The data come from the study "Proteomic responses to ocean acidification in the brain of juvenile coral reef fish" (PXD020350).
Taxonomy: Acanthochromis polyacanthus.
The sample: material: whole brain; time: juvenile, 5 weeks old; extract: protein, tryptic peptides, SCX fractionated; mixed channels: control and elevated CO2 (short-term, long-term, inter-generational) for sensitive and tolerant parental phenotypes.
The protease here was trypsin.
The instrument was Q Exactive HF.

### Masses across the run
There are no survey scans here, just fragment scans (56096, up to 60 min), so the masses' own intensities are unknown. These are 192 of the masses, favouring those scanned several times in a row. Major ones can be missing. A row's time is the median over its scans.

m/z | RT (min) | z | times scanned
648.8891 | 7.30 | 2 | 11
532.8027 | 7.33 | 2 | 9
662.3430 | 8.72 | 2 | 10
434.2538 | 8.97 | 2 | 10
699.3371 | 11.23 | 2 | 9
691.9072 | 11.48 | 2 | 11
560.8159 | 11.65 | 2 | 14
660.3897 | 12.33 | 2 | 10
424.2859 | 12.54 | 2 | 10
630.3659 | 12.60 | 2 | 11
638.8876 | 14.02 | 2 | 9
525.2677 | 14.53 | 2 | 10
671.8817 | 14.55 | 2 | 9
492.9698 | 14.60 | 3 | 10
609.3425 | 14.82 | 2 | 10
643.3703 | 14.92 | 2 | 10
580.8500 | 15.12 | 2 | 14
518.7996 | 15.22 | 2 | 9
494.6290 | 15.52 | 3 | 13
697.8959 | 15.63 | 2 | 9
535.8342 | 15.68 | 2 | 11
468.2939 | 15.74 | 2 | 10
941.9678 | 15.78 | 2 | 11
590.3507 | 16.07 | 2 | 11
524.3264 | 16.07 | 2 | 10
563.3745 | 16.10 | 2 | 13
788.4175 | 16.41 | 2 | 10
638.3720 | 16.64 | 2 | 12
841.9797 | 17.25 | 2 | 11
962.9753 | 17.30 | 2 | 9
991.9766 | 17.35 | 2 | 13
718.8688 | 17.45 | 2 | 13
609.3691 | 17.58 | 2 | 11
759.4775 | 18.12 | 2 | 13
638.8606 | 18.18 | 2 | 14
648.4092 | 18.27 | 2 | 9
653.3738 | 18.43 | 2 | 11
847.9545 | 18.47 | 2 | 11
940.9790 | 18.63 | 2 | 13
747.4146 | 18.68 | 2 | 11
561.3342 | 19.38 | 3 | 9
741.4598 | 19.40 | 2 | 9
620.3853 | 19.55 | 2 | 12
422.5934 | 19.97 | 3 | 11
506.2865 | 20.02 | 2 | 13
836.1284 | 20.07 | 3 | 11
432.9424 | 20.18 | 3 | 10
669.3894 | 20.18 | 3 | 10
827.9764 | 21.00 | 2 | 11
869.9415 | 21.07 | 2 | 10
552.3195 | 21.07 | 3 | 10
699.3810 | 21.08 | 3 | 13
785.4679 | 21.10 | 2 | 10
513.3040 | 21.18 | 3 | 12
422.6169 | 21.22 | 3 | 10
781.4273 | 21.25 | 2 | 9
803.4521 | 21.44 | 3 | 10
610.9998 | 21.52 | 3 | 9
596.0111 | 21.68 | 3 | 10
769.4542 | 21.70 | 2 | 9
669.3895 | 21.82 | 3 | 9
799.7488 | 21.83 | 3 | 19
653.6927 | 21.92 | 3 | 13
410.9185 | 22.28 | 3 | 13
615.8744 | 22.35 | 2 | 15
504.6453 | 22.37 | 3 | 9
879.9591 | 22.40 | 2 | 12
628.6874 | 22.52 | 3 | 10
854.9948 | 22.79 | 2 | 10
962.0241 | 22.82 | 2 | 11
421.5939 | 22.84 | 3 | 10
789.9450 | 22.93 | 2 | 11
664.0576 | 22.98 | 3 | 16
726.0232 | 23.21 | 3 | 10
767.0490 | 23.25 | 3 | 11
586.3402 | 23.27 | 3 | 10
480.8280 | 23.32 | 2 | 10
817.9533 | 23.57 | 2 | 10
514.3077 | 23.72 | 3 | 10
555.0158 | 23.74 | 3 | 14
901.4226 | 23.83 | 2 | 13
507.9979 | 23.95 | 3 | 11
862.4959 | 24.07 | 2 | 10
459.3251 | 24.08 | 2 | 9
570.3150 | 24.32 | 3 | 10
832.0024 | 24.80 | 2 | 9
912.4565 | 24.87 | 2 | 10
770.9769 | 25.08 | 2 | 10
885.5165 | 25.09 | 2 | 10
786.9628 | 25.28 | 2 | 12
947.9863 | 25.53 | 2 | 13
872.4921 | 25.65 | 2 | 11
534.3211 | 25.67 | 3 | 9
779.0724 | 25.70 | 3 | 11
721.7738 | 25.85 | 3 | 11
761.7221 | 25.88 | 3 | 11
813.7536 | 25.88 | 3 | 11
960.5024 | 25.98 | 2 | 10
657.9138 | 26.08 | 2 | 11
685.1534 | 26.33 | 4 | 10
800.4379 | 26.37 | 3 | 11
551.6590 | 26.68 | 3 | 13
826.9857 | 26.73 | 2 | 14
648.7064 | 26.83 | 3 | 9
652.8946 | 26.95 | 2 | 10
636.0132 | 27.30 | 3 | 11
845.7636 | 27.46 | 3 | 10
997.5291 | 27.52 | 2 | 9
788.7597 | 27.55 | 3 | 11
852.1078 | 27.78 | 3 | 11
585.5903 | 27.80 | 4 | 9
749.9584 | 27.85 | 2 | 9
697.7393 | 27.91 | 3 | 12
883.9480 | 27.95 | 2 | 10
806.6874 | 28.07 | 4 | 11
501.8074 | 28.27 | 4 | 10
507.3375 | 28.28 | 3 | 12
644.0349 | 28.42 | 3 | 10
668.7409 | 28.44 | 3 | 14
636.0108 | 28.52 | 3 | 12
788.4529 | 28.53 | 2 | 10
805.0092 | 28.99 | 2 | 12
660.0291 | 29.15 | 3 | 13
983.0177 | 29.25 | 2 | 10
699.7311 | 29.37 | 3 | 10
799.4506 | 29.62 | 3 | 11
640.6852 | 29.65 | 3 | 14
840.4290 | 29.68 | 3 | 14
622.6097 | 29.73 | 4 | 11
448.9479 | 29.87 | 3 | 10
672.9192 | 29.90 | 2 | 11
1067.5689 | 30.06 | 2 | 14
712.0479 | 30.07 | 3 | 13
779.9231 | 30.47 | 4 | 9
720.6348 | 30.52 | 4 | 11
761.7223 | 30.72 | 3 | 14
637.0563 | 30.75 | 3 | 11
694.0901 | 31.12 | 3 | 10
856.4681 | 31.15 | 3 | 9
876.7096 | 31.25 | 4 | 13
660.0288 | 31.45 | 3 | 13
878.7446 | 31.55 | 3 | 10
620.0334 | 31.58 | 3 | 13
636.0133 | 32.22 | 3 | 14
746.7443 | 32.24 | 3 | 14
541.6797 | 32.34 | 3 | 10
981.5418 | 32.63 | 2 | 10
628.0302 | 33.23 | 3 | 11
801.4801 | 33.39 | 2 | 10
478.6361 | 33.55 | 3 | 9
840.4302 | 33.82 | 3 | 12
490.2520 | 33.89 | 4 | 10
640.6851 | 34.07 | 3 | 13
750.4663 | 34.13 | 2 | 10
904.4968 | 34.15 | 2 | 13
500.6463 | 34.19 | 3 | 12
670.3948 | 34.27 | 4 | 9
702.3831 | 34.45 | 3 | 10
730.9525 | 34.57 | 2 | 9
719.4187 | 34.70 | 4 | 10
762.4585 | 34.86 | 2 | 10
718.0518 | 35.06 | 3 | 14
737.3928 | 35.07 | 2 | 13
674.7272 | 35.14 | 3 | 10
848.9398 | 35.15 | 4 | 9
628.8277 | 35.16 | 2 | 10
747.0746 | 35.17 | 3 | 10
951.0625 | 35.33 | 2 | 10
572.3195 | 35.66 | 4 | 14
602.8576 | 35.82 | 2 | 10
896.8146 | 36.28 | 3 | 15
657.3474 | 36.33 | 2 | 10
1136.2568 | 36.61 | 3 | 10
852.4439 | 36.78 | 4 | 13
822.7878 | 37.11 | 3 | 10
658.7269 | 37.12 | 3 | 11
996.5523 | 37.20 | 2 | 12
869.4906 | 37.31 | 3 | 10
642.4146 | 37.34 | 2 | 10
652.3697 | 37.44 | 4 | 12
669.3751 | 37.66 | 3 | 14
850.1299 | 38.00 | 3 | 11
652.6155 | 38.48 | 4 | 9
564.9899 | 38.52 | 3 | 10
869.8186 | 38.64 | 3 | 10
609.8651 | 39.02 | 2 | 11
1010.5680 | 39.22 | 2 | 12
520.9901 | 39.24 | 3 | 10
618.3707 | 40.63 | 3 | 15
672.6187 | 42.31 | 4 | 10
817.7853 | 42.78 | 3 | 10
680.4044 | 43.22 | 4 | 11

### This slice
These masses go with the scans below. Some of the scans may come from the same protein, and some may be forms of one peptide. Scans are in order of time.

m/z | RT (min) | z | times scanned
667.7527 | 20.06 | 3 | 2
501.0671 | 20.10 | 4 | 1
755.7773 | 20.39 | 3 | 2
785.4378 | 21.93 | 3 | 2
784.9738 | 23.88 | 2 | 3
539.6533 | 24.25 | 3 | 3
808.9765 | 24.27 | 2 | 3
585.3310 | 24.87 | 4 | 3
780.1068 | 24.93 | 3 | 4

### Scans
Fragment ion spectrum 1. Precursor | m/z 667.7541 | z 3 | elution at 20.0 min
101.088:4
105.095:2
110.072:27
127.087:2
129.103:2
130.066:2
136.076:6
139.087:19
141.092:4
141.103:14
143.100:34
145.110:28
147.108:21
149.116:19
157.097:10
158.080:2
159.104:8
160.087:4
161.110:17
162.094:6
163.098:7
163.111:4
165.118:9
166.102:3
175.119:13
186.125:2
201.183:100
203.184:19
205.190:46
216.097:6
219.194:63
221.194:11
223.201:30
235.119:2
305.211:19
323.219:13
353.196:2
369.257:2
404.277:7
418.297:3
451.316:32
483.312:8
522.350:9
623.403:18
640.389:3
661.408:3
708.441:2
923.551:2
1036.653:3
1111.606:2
Best candidate: [iTRAQ8plex]-K[iTRAQ8plex]LDLSNVTAK[iTRAQ8plex] [fairly high]
Assignments: 451.316 is y1; 305.211 is tag ion; 623.403 is y3; 522.350 is y2; 483.312 is b3++; 640.389 is b6++; 369.257 is b1++; 923.551 is y6

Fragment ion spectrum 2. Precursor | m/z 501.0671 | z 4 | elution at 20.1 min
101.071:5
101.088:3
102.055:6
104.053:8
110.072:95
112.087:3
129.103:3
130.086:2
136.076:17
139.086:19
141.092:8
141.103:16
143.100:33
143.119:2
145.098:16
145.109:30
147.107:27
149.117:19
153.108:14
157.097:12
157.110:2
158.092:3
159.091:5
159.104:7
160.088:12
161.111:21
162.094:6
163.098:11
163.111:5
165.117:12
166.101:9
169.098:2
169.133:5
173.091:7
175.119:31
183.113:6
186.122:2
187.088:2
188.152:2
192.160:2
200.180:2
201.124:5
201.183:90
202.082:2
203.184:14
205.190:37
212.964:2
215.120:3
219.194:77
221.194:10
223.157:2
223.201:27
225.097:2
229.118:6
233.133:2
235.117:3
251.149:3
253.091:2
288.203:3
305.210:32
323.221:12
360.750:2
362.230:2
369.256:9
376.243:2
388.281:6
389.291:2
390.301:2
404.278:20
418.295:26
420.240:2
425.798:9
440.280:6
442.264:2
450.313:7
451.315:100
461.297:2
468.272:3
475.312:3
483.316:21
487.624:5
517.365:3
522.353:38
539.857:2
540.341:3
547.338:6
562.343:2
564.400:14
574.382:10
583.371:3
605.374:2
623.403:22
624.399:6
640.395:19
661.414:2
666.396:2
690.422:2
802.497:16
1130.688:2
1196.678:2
The same neutral mass as scan 1, in a different charge state and at about the same time. Recurring here: that scan's b1++, b3++, b6++, y1, y2 and y3.
Best candidate: [iTRAQ8plex]-K[iTRAQ8plex]LDLSNVTAK[iTRAQ8plex] [high]
Assignments: 451.315 is y1; 522.353 is y2; 305.210 is tag ion; 623.403 is y3; 483.316 is b3++; 640.395 is b6++; 425.798 is b2++; 369.256 is b1++; 583.371 is b5++; 539.857 is b4++

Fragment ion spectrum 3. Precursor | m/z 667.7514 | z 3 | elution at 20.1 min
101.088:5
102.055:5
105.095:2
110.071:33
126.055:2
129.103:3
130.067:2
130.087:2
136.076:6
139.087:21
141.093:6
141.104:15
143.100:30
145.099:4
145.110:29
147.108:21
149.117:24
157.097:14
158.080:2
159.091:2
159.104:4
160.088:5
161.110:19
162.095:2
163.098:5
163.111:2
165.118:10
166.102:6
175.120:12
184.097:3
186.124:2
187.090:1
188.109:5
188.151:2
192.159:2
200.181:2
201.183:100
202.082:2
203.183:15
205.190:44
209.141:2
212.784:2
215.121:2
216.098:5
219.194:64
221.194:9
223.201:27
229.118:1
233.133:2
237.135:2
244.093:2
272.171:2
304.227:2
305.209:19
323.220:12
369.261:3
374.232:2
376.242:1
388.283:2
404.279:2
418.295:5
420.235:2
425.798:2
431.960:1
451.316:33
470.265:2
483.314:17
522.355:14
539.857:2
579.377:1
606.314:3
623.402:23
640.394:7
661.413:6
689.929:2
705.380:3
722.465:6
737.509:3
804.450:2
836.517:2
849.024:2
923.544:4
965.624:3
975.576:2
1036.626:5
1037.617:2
The same neutral mass as scan 2, at another charge and at about the same time. Shared peaks include that scan's b1++, b2++, b3++, b4++, b6++, y1, y2 and y3.
Best candidate: [iTRAQ8plex]-K[iTRAQ8plex]LDLSNVTAK[iTRAQ8plex] [high]
Assignments: 451.316 is y1; 623.402 is y3; 483.314 is b3++; 522.355 is y2; 640.394 is b6++; 722.465 is y4; 1036.626 is y7; 923.544 is y6; 737.509 is b1; 965.624 is b3; 369.261 is b1++; 425.798 is b2++; 689.929 is b7++; 836.517 is y5; 539.857 is b4++

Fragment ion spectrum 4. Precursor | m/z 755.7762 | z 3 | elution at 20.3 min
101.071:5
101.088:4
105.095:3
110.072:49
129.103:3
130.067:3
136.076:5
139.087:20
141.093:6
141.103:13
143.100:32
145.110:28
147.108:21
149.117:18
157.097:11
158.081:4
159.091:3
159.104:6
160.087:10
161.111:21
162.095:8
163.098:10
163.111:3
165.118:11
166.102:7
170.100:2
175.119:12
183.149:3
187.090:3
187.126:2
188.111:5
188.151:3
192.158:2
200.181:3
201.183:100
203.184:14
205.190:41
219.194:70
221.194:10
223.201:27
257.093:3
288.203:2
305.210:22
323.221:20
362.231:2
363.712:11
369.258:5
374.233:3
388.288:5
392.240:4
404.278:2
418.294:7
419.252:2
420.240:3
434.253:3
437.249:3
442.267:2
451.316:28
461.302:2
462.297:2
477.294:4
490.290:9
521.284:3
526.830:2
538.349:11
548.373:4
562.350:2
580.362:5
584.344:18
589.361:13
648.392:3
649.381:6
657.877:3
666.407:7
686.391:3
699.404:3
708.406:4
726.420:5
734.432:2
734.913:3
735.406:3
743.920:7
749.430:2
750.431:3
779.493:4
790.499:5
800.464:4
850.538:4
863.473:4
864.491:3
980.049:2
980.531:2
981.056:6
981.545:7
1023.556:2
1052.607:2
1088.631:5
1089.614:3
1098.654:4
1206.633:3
Best candidate: [iTRAQ8plex]-SEK[iTRAQ8plex]VDFTAIQSK[iTRAQ8plex] [fairly high]
Assignments: 451.316 is y1; 305.210 is tag ion; 584.344 is b5++; 538.349 is y2; 666.407 is y3; 743.920 is b8++; 649.381 is y3-NH3; 101.071 is immonium Q; 800.464 is b9++; 708.406 is b7++; 1098.654 is y7; 392.240 is b1; 779.493 is y4; 477.294 is b3++; 850.538 is y5; 521.284 is b2; 864.491 is b10++; 699.404 is b7-H2O++; 735.406 is b8-NH3++; 734.913 is b8-H2O++; 657.877 is b6++; 648.392 is y3-H2O; 526.830 is b4++

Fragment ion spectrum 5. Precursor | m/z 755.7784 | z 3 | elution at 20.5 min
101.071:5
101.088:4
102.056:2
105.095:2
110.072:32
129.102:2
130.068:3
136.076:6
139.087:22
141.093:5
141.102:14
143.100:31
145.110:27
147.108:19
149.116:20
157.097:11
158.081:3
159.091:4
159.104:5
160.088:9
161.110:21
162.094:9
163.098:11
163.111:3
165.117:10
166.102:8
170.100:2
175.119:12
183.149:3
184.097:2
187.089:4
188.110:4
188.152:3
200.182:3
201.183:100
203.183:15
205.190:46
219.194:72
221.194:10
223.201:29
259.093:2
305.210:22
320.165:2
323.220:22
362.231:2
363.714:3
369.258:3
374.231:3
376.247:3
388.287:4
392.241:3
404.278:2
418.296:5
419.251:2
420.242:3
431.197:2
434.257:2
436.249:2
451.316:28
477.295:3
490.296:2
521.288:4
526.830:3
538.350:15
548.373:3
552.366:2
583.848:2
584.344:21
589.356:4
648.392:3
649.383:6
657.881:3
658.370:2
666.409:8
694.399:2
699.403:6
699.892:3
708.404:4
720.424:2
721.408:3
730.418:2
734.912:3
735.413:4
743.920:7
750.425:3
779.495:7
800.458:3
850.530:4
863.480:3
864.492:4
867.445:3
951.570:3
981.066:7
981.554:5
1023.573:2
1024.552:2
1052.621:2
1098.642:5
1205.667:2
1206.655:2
Same precursor as scan 4 and at about the same time. Recurring here: scan 4's b9++, b10++, y1, y2, y3, y4, y5 and y7.
Best candidate: [iTRAQ8plex]-SEK[iTRAQ8plex]VDFTAIQSK[iTRAQ8plex] [high]
Assignments: 451.316 is y1; 305.210 is tag ion; 584.344 is b5++; 538.350 is y2; 666.409 is y3; 743.920 is b8++; 779.495 is y4; 699.403 is b7-H2O++; 649.383 is y3-NH3; 101.071 is immonium Q; 1098.642 is y7; 521.288 is b2; 735.413 is b8-NH3++; 708.404 is b7++; 850.530 is y5; 864.492 is b10++; 392.241 is b1; 477.295 is b3++; 657.881 is b6++; 951.570 is y6; 734.912 is b8-H2O++; 800.458 is b9++; 648.392 is y3-H2O; 526.830 is b4++; 699.892 is b7-NH3++; 102.056 is immonium E

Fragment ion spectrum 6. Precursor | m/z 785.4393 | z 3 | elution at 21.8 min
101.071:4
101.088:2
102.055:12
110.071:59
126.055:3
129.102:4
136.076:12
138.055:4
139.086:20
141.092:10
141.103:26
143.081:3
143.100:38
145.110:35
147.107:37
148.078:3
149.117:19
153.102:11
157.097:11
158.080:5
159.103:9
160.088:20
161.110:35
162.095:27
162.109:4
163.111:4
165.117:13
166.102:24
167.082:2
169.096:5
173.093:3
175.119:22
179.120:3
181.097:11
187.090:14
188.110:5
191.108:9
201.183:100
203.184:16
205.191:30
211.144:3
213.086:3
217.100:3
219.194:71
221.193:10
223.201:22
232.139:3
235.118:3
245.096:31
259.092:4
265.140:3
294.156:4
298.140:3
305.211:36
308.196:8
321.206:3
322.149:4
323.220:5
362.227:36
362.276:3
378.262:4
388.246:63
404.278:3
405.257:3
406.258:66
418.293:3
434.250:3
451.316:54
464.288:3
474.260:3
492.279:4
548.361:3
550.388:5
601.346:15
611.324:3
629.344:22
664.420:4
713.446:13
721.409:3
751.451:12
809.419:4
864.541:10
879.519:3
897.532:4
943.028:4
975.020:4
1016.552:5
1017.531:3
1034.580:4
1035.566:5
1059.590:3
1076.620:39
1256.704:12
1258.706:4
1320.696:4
Best candidate: [iTRAQ8plex]-TPPLPSHPM[Oxidation]PDLSNVK[iTRAQ8plex] [high]
Assignments: 406.258 is b1; 110.071 is immonium H; 451.316 is y1; 1076.620 is y7; 305.211 is tag ion; 713.446 is b4; 1256.704 is y9-CH4SO; 751.451 is y4; 864.541 is y5; 308.196 is PPL internal; 550.388 is y2; 943.028 is y15-CH4SO++; 975.020 is y15++; 664.420 is y3; 1034.580 is b7; 492.279 is PPLPS internal; 322.149 is PSH internal; 897.532 is b6; 1320.696 is y9; 378.262 is a1; 1059.590 is y7-NH3; 879.519 is b6-H2O

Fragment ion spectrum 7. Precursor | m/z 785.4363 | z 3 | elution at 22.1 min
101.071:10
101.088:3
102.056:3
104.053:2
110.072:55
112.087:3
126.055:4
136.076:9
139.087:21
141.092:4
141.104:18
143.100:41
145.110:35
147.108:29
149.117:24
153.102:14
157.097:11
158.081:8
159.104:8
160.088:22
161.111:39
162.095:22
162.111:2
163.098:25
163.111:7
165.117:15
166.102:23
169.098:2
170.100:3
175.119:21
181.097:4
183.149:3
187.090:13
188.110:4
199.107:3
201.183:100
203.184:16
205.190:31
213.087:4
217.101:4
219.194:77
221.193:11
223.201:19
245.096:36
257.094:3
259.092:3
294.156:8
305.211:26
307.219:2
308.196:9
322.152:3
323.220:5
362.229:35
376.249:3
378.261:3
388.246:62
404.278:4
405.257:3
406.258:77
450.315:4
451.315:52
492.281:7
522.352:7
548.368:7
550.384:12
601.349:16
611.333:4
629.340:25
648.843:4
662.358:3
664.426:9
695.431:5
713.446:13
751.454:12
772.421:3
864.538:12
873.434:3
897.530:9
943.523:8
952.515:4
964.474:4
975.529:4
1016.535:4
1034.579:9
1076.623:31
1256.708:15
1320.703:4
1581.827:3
The same precursor as scan 6 and at about the same time. The peaks in common include scan 6's b7, y1, y2, y3, y4, y5, y7 and y9.
Best candidate: [iTRAQ8plex]-TPPLPSHPM[Oxidation]PDLSNVK[iTRAQ8plex] [high]
Assignments: 406.258 is b1; 110.072 is immonium H; 451.315 is y1; 1076.623 is y7; 305.211 is tag ion; 629.340 is PPLPSH internal; 1256.708 is y9-CH4SO; 713.446 is b4; 751.454 is y4; 550.384 is y2; 864.538 is y5; 1034.579 is b7; 664.426 is y3; 308.196 is PPL internal; 897.530 is b6; 492.281 is PPLPS internal; 695.431 is b4-H2O; 1320.703 is y9; 322.152 is PSH internal; 378.261 is a1; 104.053 is immonium M

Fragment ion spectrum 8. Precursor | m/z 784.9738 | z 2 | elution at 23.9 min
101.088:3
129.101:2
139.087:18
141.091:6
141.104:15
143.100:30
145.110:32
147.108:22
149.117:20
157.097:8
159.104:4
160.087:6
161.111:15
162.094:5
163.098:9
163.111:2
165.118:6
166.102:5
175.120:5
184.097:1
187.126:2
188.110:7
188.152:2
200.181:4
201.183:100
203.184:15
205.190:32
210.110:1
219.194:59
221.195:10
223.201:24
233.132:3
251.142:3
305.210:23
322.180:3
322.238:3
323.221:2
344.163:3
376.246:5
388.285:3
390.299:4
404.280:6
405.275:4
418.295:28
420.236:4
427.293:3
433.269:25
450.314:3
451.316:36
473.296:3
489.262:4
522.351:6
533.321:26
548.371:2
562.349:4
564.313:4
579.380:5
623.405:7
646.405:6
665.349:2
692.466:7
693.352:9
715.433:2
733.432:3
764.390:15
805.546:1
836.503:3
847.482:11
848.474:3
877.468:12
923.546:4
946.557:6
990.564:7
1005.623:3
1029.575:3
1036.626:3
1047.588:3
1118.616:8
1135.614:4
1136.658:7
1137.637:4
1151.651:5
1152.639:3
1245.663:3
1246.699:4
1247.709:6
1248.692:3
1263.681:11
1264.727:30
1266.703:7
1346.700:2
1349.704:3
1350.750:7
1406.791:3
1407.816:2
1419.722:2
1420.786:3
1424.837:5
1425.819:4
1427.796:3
Compared with scan 3, this peptide measures about 432.30 Da lighter. Shared peaks include scan 3's y1, y2, y3, y5, y6 and y7. Moved by the same mass: that scan's b3 to 533.321 (b2 here).
Best candidate: [iTRAQ8plex]-LDLSNVTAK[iTRAQ8plex] [high]
Assignments: 451.316 is y1; 418.295 is b1; 533.321 is b2; 305.210 is tag ion; 847.482 is b5; 1118.616 is b8; 623.405 is y3; 646.405 is b3; 522.351 is y2; 946.557 is b6; 1151.651 is y8; 923.546 is y6; 390.299 is a1; 1036.626 is y7; 1047.588 is b7; 733.432 is b4; 1029.575 is b7-H2O; 836.503 is y5; 715.433 is b4-H2O

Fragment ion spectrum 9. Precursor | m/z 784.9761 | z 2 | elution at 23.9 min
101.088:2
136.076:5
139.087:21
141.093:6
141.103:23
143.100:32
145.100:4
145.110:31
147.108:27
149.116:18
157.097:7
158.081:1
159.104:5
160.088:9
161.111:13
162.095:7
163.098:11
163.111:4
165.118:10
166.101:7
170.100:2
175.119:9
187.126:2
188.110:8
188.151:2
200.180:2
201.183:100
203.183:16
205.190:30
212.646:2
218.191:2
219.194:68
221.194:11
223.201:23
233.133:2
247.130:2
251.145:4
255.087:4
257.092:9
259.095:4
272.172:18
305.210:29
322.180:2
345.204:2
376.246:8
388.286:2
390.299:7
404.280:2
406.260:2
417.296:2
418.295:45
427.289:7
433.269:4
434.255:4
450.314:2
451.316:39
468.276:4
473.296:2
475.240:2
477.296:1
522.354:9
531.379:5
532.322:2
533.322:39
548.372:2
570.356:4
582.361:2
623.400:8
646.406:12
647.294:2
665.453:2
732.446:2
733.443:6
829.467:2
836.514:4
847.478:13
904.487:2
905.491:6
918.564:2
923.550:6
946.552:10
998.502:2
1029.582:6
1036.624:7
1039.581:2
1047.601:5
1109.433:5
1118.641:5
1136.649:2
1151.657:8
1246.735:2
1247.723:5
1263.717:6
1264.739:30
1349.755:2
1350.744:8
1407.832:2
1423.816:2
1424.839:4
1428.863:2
Same precursor as scan 8 and at about the same time. Recurring here: that scan's b8, y1, y2, y3, y5, y6, y7 and y8.
Best candidate: [iTRAQ8plex]-LDLSNVTAK[iTRAQ8plex] [high]
Assignments: 418.295 is b1; 533.322 is b2; 451.316 is y1; 305.210 is tag ion; 847.478 is b5; 646.406 is b3; 946.552 is b6; 522.354 is y2; 1151.657 is y8; 623.400 is y3; 390.299 is a1; 1036.624 is y7; 733.443 is b4; 923.550 is y6; 1029.582 is b7-H2O; 1118.641 is b8; 1047.601 is b7; 836.514 is y5; 829.467 is b5-H2O

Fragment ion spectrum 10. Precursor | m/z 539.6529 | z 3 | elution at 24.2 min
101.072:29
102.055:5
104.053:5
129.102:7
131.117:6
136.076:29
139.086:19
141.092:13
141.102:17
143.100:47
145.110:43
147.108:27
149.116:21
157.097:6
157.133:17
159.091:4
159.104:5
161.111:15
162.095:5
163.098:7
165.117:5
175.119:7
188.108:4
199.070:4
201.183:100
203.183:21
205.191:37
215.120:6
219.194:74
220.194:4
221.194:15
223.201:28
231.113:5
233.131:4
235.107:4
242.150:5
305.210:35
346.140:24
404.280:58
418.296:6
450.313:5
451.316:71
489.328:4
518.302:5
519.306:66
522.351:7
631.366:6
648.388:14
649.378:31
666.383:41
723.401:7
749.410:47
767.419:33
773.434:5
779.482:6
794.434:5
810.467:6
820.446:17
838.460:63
Best candidate: [iTRAQ8plex]-VDFTAIQSK[iTRAQ8plex] [high]
Assignments: 451.316 is y1; 519.306 is b2; 838.460 is b5; 404.280 is b1; 749.410 is b4-H2O; 305.210 is tag ion; 767.419 is b4; 649.378 is y3-NH3; 101.072 is immonium Q; 820.446 is b5-H2O; 648.388 is y3-H2O; 810.467 is a5; 779.482 is y4

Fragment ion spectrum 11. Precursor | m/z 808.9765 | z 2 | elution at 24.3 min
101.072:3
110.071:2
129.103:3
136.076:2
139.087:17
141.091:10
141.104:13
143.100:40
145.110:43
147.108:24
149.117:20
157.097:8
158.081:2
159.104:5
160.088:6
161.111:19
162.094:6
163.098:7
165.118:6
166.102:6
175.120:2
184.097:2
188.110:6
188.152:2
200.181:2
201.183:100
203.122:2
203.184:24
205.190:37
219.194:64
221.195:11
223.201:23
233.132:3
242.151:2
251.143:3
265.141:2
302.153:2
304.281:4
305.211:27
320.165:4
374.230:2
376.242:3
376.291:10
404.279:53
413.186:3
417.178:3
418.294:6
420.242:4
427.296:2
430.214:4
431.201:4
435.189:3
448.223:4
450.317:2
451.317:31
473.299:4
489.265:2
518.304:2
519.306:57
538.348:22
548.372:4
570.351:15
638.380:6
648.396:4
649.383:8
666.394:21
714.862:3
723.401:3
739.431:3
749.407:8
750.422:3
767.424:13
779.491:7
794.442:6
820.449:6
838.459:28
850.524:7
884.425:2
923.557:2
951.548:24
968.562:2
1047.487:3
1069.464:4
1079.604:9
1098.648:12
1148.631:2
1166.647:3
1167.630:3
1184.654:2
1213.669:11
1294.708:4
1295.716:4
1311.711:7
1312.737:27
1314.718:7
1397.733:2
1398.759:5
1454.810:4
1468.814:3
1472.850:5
The same neutral mass as scan 10, in a different charge state and at about the same time. Recurring here: that scan's b1, b2, b4, b5, y1 and y4.
Best candidate: [iTRAQ8plex]-VDFTAIQSK[iTRAQ8plex] [high]
Assignments: 519.306 is b2; 404.279 is b1; 451.317 is y1; 838.459 is b5; 305.211 is tag ion; 951.548 is b6; 538.348 is y2; 767.424 is b4; 1098.648 is y7; 1213.669 is y8; 376.291 is a1; 1079.604 is b7; 649.383 is y3-NH3; 749.407 is b4-H2O; 779.491 is y4; 850.524 is y5; 820.449 is b5-H2O; 638.380 is a3; 648.396 is y3-H2O; 1166.647 is b8; 435.189 is DFTA internal; 101.072 is immonium Q; 739.431 is a4; 1148.631 is b8-H2O

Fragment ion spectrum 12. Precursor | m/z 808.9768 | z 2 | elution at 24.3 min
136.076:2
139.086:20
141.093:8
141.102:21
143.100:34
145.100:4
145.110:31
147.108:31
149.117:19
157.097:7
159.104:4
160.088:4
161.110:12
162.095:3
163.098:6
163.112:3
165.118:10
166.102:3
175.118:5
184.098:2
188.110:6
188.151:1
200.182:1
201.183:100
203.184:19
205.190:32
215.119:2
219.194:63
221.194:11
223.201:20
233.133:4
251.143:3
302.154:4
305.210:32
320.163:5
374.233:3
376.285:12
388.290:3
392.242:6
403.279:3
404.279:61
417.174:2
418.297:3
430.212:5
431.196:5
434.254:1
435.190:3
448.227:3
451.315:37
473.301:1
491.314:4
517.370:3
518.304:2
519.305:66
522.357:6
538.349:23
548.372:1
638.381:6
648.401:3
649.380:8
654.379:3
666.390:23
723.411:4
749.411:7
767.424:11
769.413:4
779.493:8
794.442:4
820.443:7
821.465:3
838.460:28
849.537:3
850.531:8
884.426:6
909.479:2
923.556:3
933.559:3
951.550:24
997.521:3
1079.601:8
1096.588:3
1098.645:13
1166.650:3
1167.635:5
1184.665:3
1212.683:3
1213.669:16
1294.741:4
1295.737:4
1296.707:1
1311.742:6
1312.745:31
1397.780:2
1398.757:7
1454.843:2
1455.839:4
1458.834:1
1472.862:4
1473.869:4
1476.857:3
The same precursor as scan 11 and at about the same time. The peaks in common include scan 11's b6, b7, y1, y2, y4, y5, y7 and y8.
Best candidate: [iTRAQ8plex]-VDFTAIQSK[iTRAQ8plex] [high]
Assignments: 519.305 is b2; 404.279 is b1; 451.315 is y1; 305.210 is tag ion; 838.460 is b5; 951.550 is b6; 538.349 is y2; 1213.669 is y8; 1098.645 is y7; 376.285 is a1; 767.424 is b4; 649.380 is y3-NH3; 850.531 is y5; 779.493 is y4; 1079.601 is b7; 749.411 is b4-H2O; 820.443 is b5-H2O; 638.381 is a3; 491.314 is a2; 648.401 is y3-H2O; 435.190 is DFTA internal; 923.556 is a6; 933.559 is y6-H2O

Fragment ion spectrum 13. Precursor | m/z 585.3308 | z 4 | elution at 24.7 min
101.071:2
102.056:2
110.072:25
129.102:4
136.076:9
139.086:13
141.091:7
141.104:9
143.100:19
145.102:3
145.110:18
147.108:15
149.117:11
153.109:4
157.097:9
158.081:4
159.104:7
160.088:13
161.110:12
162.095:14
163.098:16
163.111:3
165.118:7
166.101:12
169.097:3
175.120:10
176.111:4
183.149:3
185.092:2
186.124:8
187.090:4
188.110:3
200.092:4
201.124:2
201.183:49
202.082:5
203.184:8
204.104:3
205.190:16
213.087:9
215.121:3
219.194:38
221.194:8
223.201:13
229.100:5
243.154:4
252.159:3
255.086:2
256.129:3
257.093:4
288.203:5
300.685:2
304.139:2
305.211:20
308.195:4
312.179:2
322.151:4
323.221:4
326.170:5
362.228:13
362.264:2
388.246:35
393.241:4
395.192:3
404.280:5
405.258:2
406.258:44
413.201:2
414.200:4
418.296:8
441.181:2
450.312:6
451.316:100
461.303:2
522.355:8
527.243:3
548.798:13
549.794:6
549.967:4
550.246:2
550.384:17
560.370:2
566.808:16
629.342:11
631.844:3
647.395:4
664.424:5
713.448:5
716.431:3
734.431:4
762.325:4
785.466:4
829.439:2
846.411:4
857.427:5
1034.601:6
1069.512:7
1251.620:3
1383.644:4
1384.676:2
Compared with scan 7, the neutral mass is about 15.99 Da lighter. The peaks in common include scan 7's b1, b4, b7, y1, y2 and y3.
Best candidate: [iTRAQ8plex]-TPPLPSHPMPDLSNVK[iTRAQ8plex] [fairly high]
Assignments: 451.316 is y1; 406.258 is b1; 110.072 is immonium H; 305.211 is tag ion; 550.384 is y2; 629.342 is PPLPSH internal; 1034.601 is b7; 664.424 is y3; 713.448 is b4; 326.170 is PDL internal; 734.431 is y4-NH3; 308.195 is PPL internal; 647.395 is y3-NH3; 322.151 is PSH internal; 631.844 is b9++; 527.243 is PDLSN internal; 441.181 is PMPD internal; 413.201 is PDLS internal; 304.139 is PSH-H2O internal

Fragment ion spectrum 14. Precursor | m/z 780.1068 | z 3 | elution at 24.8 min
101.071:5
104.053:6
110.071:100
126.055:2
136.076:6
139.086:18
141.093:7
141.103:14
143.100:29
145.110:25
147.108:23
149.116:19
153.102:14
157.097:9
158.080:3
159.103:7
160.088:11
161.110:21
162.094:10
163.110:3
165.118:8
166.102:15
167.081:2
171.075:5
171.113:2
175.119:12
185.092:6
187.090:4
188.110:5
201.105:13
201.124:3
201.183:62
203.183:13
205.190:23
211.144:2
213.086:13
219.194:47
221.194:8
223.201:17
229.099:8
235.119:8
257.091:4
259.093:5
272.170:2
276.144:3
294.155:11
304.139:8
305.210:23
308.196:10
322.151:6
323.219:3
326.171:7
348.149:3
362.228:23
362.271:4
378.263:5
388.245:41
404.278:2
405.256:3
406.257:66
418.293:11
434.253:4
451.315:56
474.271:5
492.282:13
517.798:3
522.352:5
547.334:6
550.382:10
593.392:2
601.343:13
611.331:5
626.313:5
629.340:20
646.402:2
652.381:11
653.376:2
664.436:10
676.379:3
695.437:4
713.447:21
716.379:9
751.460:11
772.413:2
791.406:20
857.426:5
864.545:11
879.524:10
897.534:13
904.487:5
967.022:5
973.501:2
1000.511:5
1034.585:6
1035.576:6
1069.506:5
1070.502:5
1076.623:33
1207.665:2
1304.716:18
Same neutral mass as scan 13, at another charge and at about the same time. Recurring here: that scan's b1, b4, b7, y1, y2 and y3.
Best candidate: [iTRAQ8plex]-TPPLPSHPMPDLSNVK[iTRAQ8plex] [high]
Assignments: 110.071 is immonium H; 406.257 is b1; 451.315 is y1; 1076.623 is y7; 305.210 is tag ion; 713.447 is b4; 629.340 is PPLPSH internal; 1304.716 is y9; 897.534 is b6; 492.282 is PPLPS internal; 751.460 is y4; 864.545 is y5; 550.382 is y2; 664.436 is y3; 879.524 is b6-H2O; 308.196 is PPL internal; 304.139 is PSH-H2O internal; 326.171 is PDL internal; 104.053 is immonium M; 322.151 is PSH internal; 1034.585 is b7; 378.263 is a1; 626.313 is PDLSNV internal; 967.022 is y15++; 695.437 is b4-H2O; 517.798 is b7++; 1207.665 is y8

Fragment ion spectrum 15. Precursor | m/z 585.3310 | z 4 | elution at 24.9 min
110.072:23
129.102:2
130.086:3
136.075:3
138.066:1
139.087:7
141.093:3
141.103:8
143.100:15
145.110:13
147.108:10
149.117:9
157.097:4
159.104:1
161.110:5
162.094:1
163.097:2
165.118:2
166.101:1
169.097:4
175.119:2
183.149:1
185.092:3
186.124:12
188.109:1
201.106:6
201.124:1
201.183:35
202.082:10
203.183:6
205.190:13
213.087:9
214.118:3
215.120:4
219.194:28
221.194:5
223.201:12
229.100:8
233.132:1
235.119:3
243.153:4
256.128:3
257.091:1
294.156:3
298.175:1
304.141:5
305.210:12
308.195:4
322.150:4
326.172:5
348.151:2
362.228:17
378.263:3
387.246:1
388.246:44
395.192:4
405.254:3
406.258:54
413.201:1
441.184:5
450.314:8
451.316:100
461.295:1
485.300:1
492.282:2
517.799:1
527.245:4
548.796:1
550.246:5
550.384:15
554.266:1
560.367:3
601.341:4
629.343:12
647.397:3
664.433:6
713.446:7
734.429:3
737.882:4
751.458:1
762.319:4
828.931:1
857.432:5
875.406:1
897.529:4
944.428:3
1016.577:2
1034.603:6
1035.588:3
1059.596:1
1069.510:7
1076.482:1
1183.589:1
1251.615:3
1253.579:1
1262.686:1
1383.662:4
Same precursor as scan 13 and at about the same time. The peaks in common include scan 13's b1, b4, y1, y2 and y3.
Best candidate: [iTRAQ8plex]-TPPLPSHPMPDLSNVK[iTRAQ8plex] [high]
Assignments: 451.316 is y1; 406.258 is b1; 110.072 is immonium H; 550.384 is y2; 305.210 is tag ion; 713.446 is b4; 664.433 is y3; 326.172 is PDL internal; 550.246 is PSHPM internal; 304.141 is PSH-H2O internal; 527.245 is PDLSN internal; 737.882 is b11++; 308.195 is PPL internal; 322.150 is PSH internal; 897.529 is b6; 647.397 is y3-NH3; 734.429 is y4-NH3; 378.263 is a1; 492.282 is PPLPS internal; 1016.577 is b7-H2O; 1059.596 is y7-NH3; 1262.686 is b9; 828.931 is b13-H2O++; 413.201 is PDLS internal; 517.799 is b7++; 554.266 is PMPDL internal; 485.300 is b2-H2O; 751.458 is y4; 298.175 is LPS internal

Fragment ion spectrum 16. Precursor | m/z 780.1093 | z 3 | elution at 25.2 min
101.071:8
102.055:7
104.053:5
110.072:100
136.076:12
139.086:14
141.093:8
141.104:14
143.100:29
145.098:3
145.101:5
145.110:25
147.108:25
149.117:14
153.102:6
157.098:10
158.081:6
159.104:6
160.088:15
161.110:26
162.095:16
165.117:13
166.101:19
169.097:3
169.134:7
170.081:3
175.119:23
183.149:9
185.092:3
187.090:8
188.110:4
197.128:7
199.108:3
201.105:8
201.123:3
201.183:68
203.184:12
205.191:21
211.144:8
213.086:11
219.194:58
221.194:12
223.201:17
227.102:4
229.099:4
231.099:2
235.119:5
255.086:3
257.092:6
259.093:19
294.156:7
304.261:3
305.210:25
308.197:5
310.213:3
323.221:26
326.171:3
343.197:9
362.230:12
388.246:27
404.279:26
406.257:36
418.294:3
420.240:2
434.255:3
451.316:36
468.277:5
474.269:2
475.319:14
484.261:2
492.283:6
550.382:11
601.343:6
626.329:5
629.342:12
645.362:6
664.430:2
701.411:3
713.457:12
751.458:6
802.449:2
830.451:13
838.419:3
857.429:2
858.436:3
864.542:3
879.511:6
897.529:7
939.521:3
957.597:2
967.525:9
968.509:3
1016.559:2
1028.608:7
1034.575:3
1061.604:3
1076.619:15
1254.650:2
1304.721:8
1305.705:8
Same precursor as scan 14 and at about the same time. Recurring here: that scan's b6, y1, y2, y3, y4, y5, y7 and y9.
Best candidate: [iTRAQ8plex]-TPPLPSHPMPDLSNVK[iTRAQ8plex] [high]
Assignments: 110.072 is immonium H; 451.316 is y1; 406.257 is b1; 305.210 is tag ion; 1076.619 is y7; 475.319 is a2; 550.382 is y2; 1304.721 is y9; 897.529 is b6; 492.283 is PPLPS internal; 879.511 is b6-H2O; 751.458 is y4; 308.197 is PPL internal; 104.053 is immonium M; 326.171 is PDL internal; 864.542 is y5; 664.430 is y3

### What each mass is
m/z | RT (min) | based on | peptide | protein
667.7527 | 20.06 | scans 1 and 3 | [iTRAQ8plex]-K[iTRAQ8plex]LDLSNVTAK[iTRAQ8plex] | Microtubule-associated protein (A0A3Q1GRS1)
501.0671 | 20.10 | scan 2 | [iTRAQ8plex]-K[iTRAQ8plex]LDLSNVTAK[iTRAQ8plex] | Microtubule-associated protein (A0A3Q1GRS1)
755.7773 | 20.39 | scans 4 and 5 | [iTRAQ8plex]-SEK[iTRAQ8plex]VDFTAIQSK[iTRAQ8plex] | Microtubule-associated protein (A0A3Q1GRS1)
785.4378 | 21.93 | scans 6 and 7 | [iTRAQ8plex]-TPPLPSHPM[Oxidation]PDLSNVK[iTRAQ8plex] | Microtubule-associated protein (A0A3Q1GRS1)
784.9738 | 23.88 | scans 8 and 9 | [iTRAQ8plex]-LDLSNVTAK[iTRAQ8plex] | Microtubule-associated protein (A0A3Q1GRS1)
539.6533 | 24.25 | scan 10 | [iTRAQ8plex]-VDFTAIQSK[iTRAQ8plex] | Microtubule-associated protein (A0A3Q1GRS1)
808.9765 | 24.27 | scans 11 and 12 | [iTRAQ8plex]-VDFTAIQSK[iTRAQ8plex] | Microtubule-associated protein (A0A3Q1GRS1)
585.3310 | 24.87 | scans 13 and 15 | [iTRAQ8plex]-TPPLPSHPMPDLSNVK[iTRAQ8plex] | Microtubule-associated protein (A0A3Q1GRS1)
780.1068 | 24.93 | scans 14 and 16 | [iTRAQ8plex]-TPPLPSHPMPDLSNVK[iTRAQ8plex] | Microtubule-associated protein (A0A3Q1GRS1)

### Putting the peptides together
- Scans 1, 2, 3, 4, 5, 6, 7, 8, 9, 10, 11, 12, 13, 14, 15 and 16: 5 peptides of Microtubule-associated protein (A0A3Q1GRS1). These scans cover residues 489-504, 528-537 and 557-568 of its 651 residues.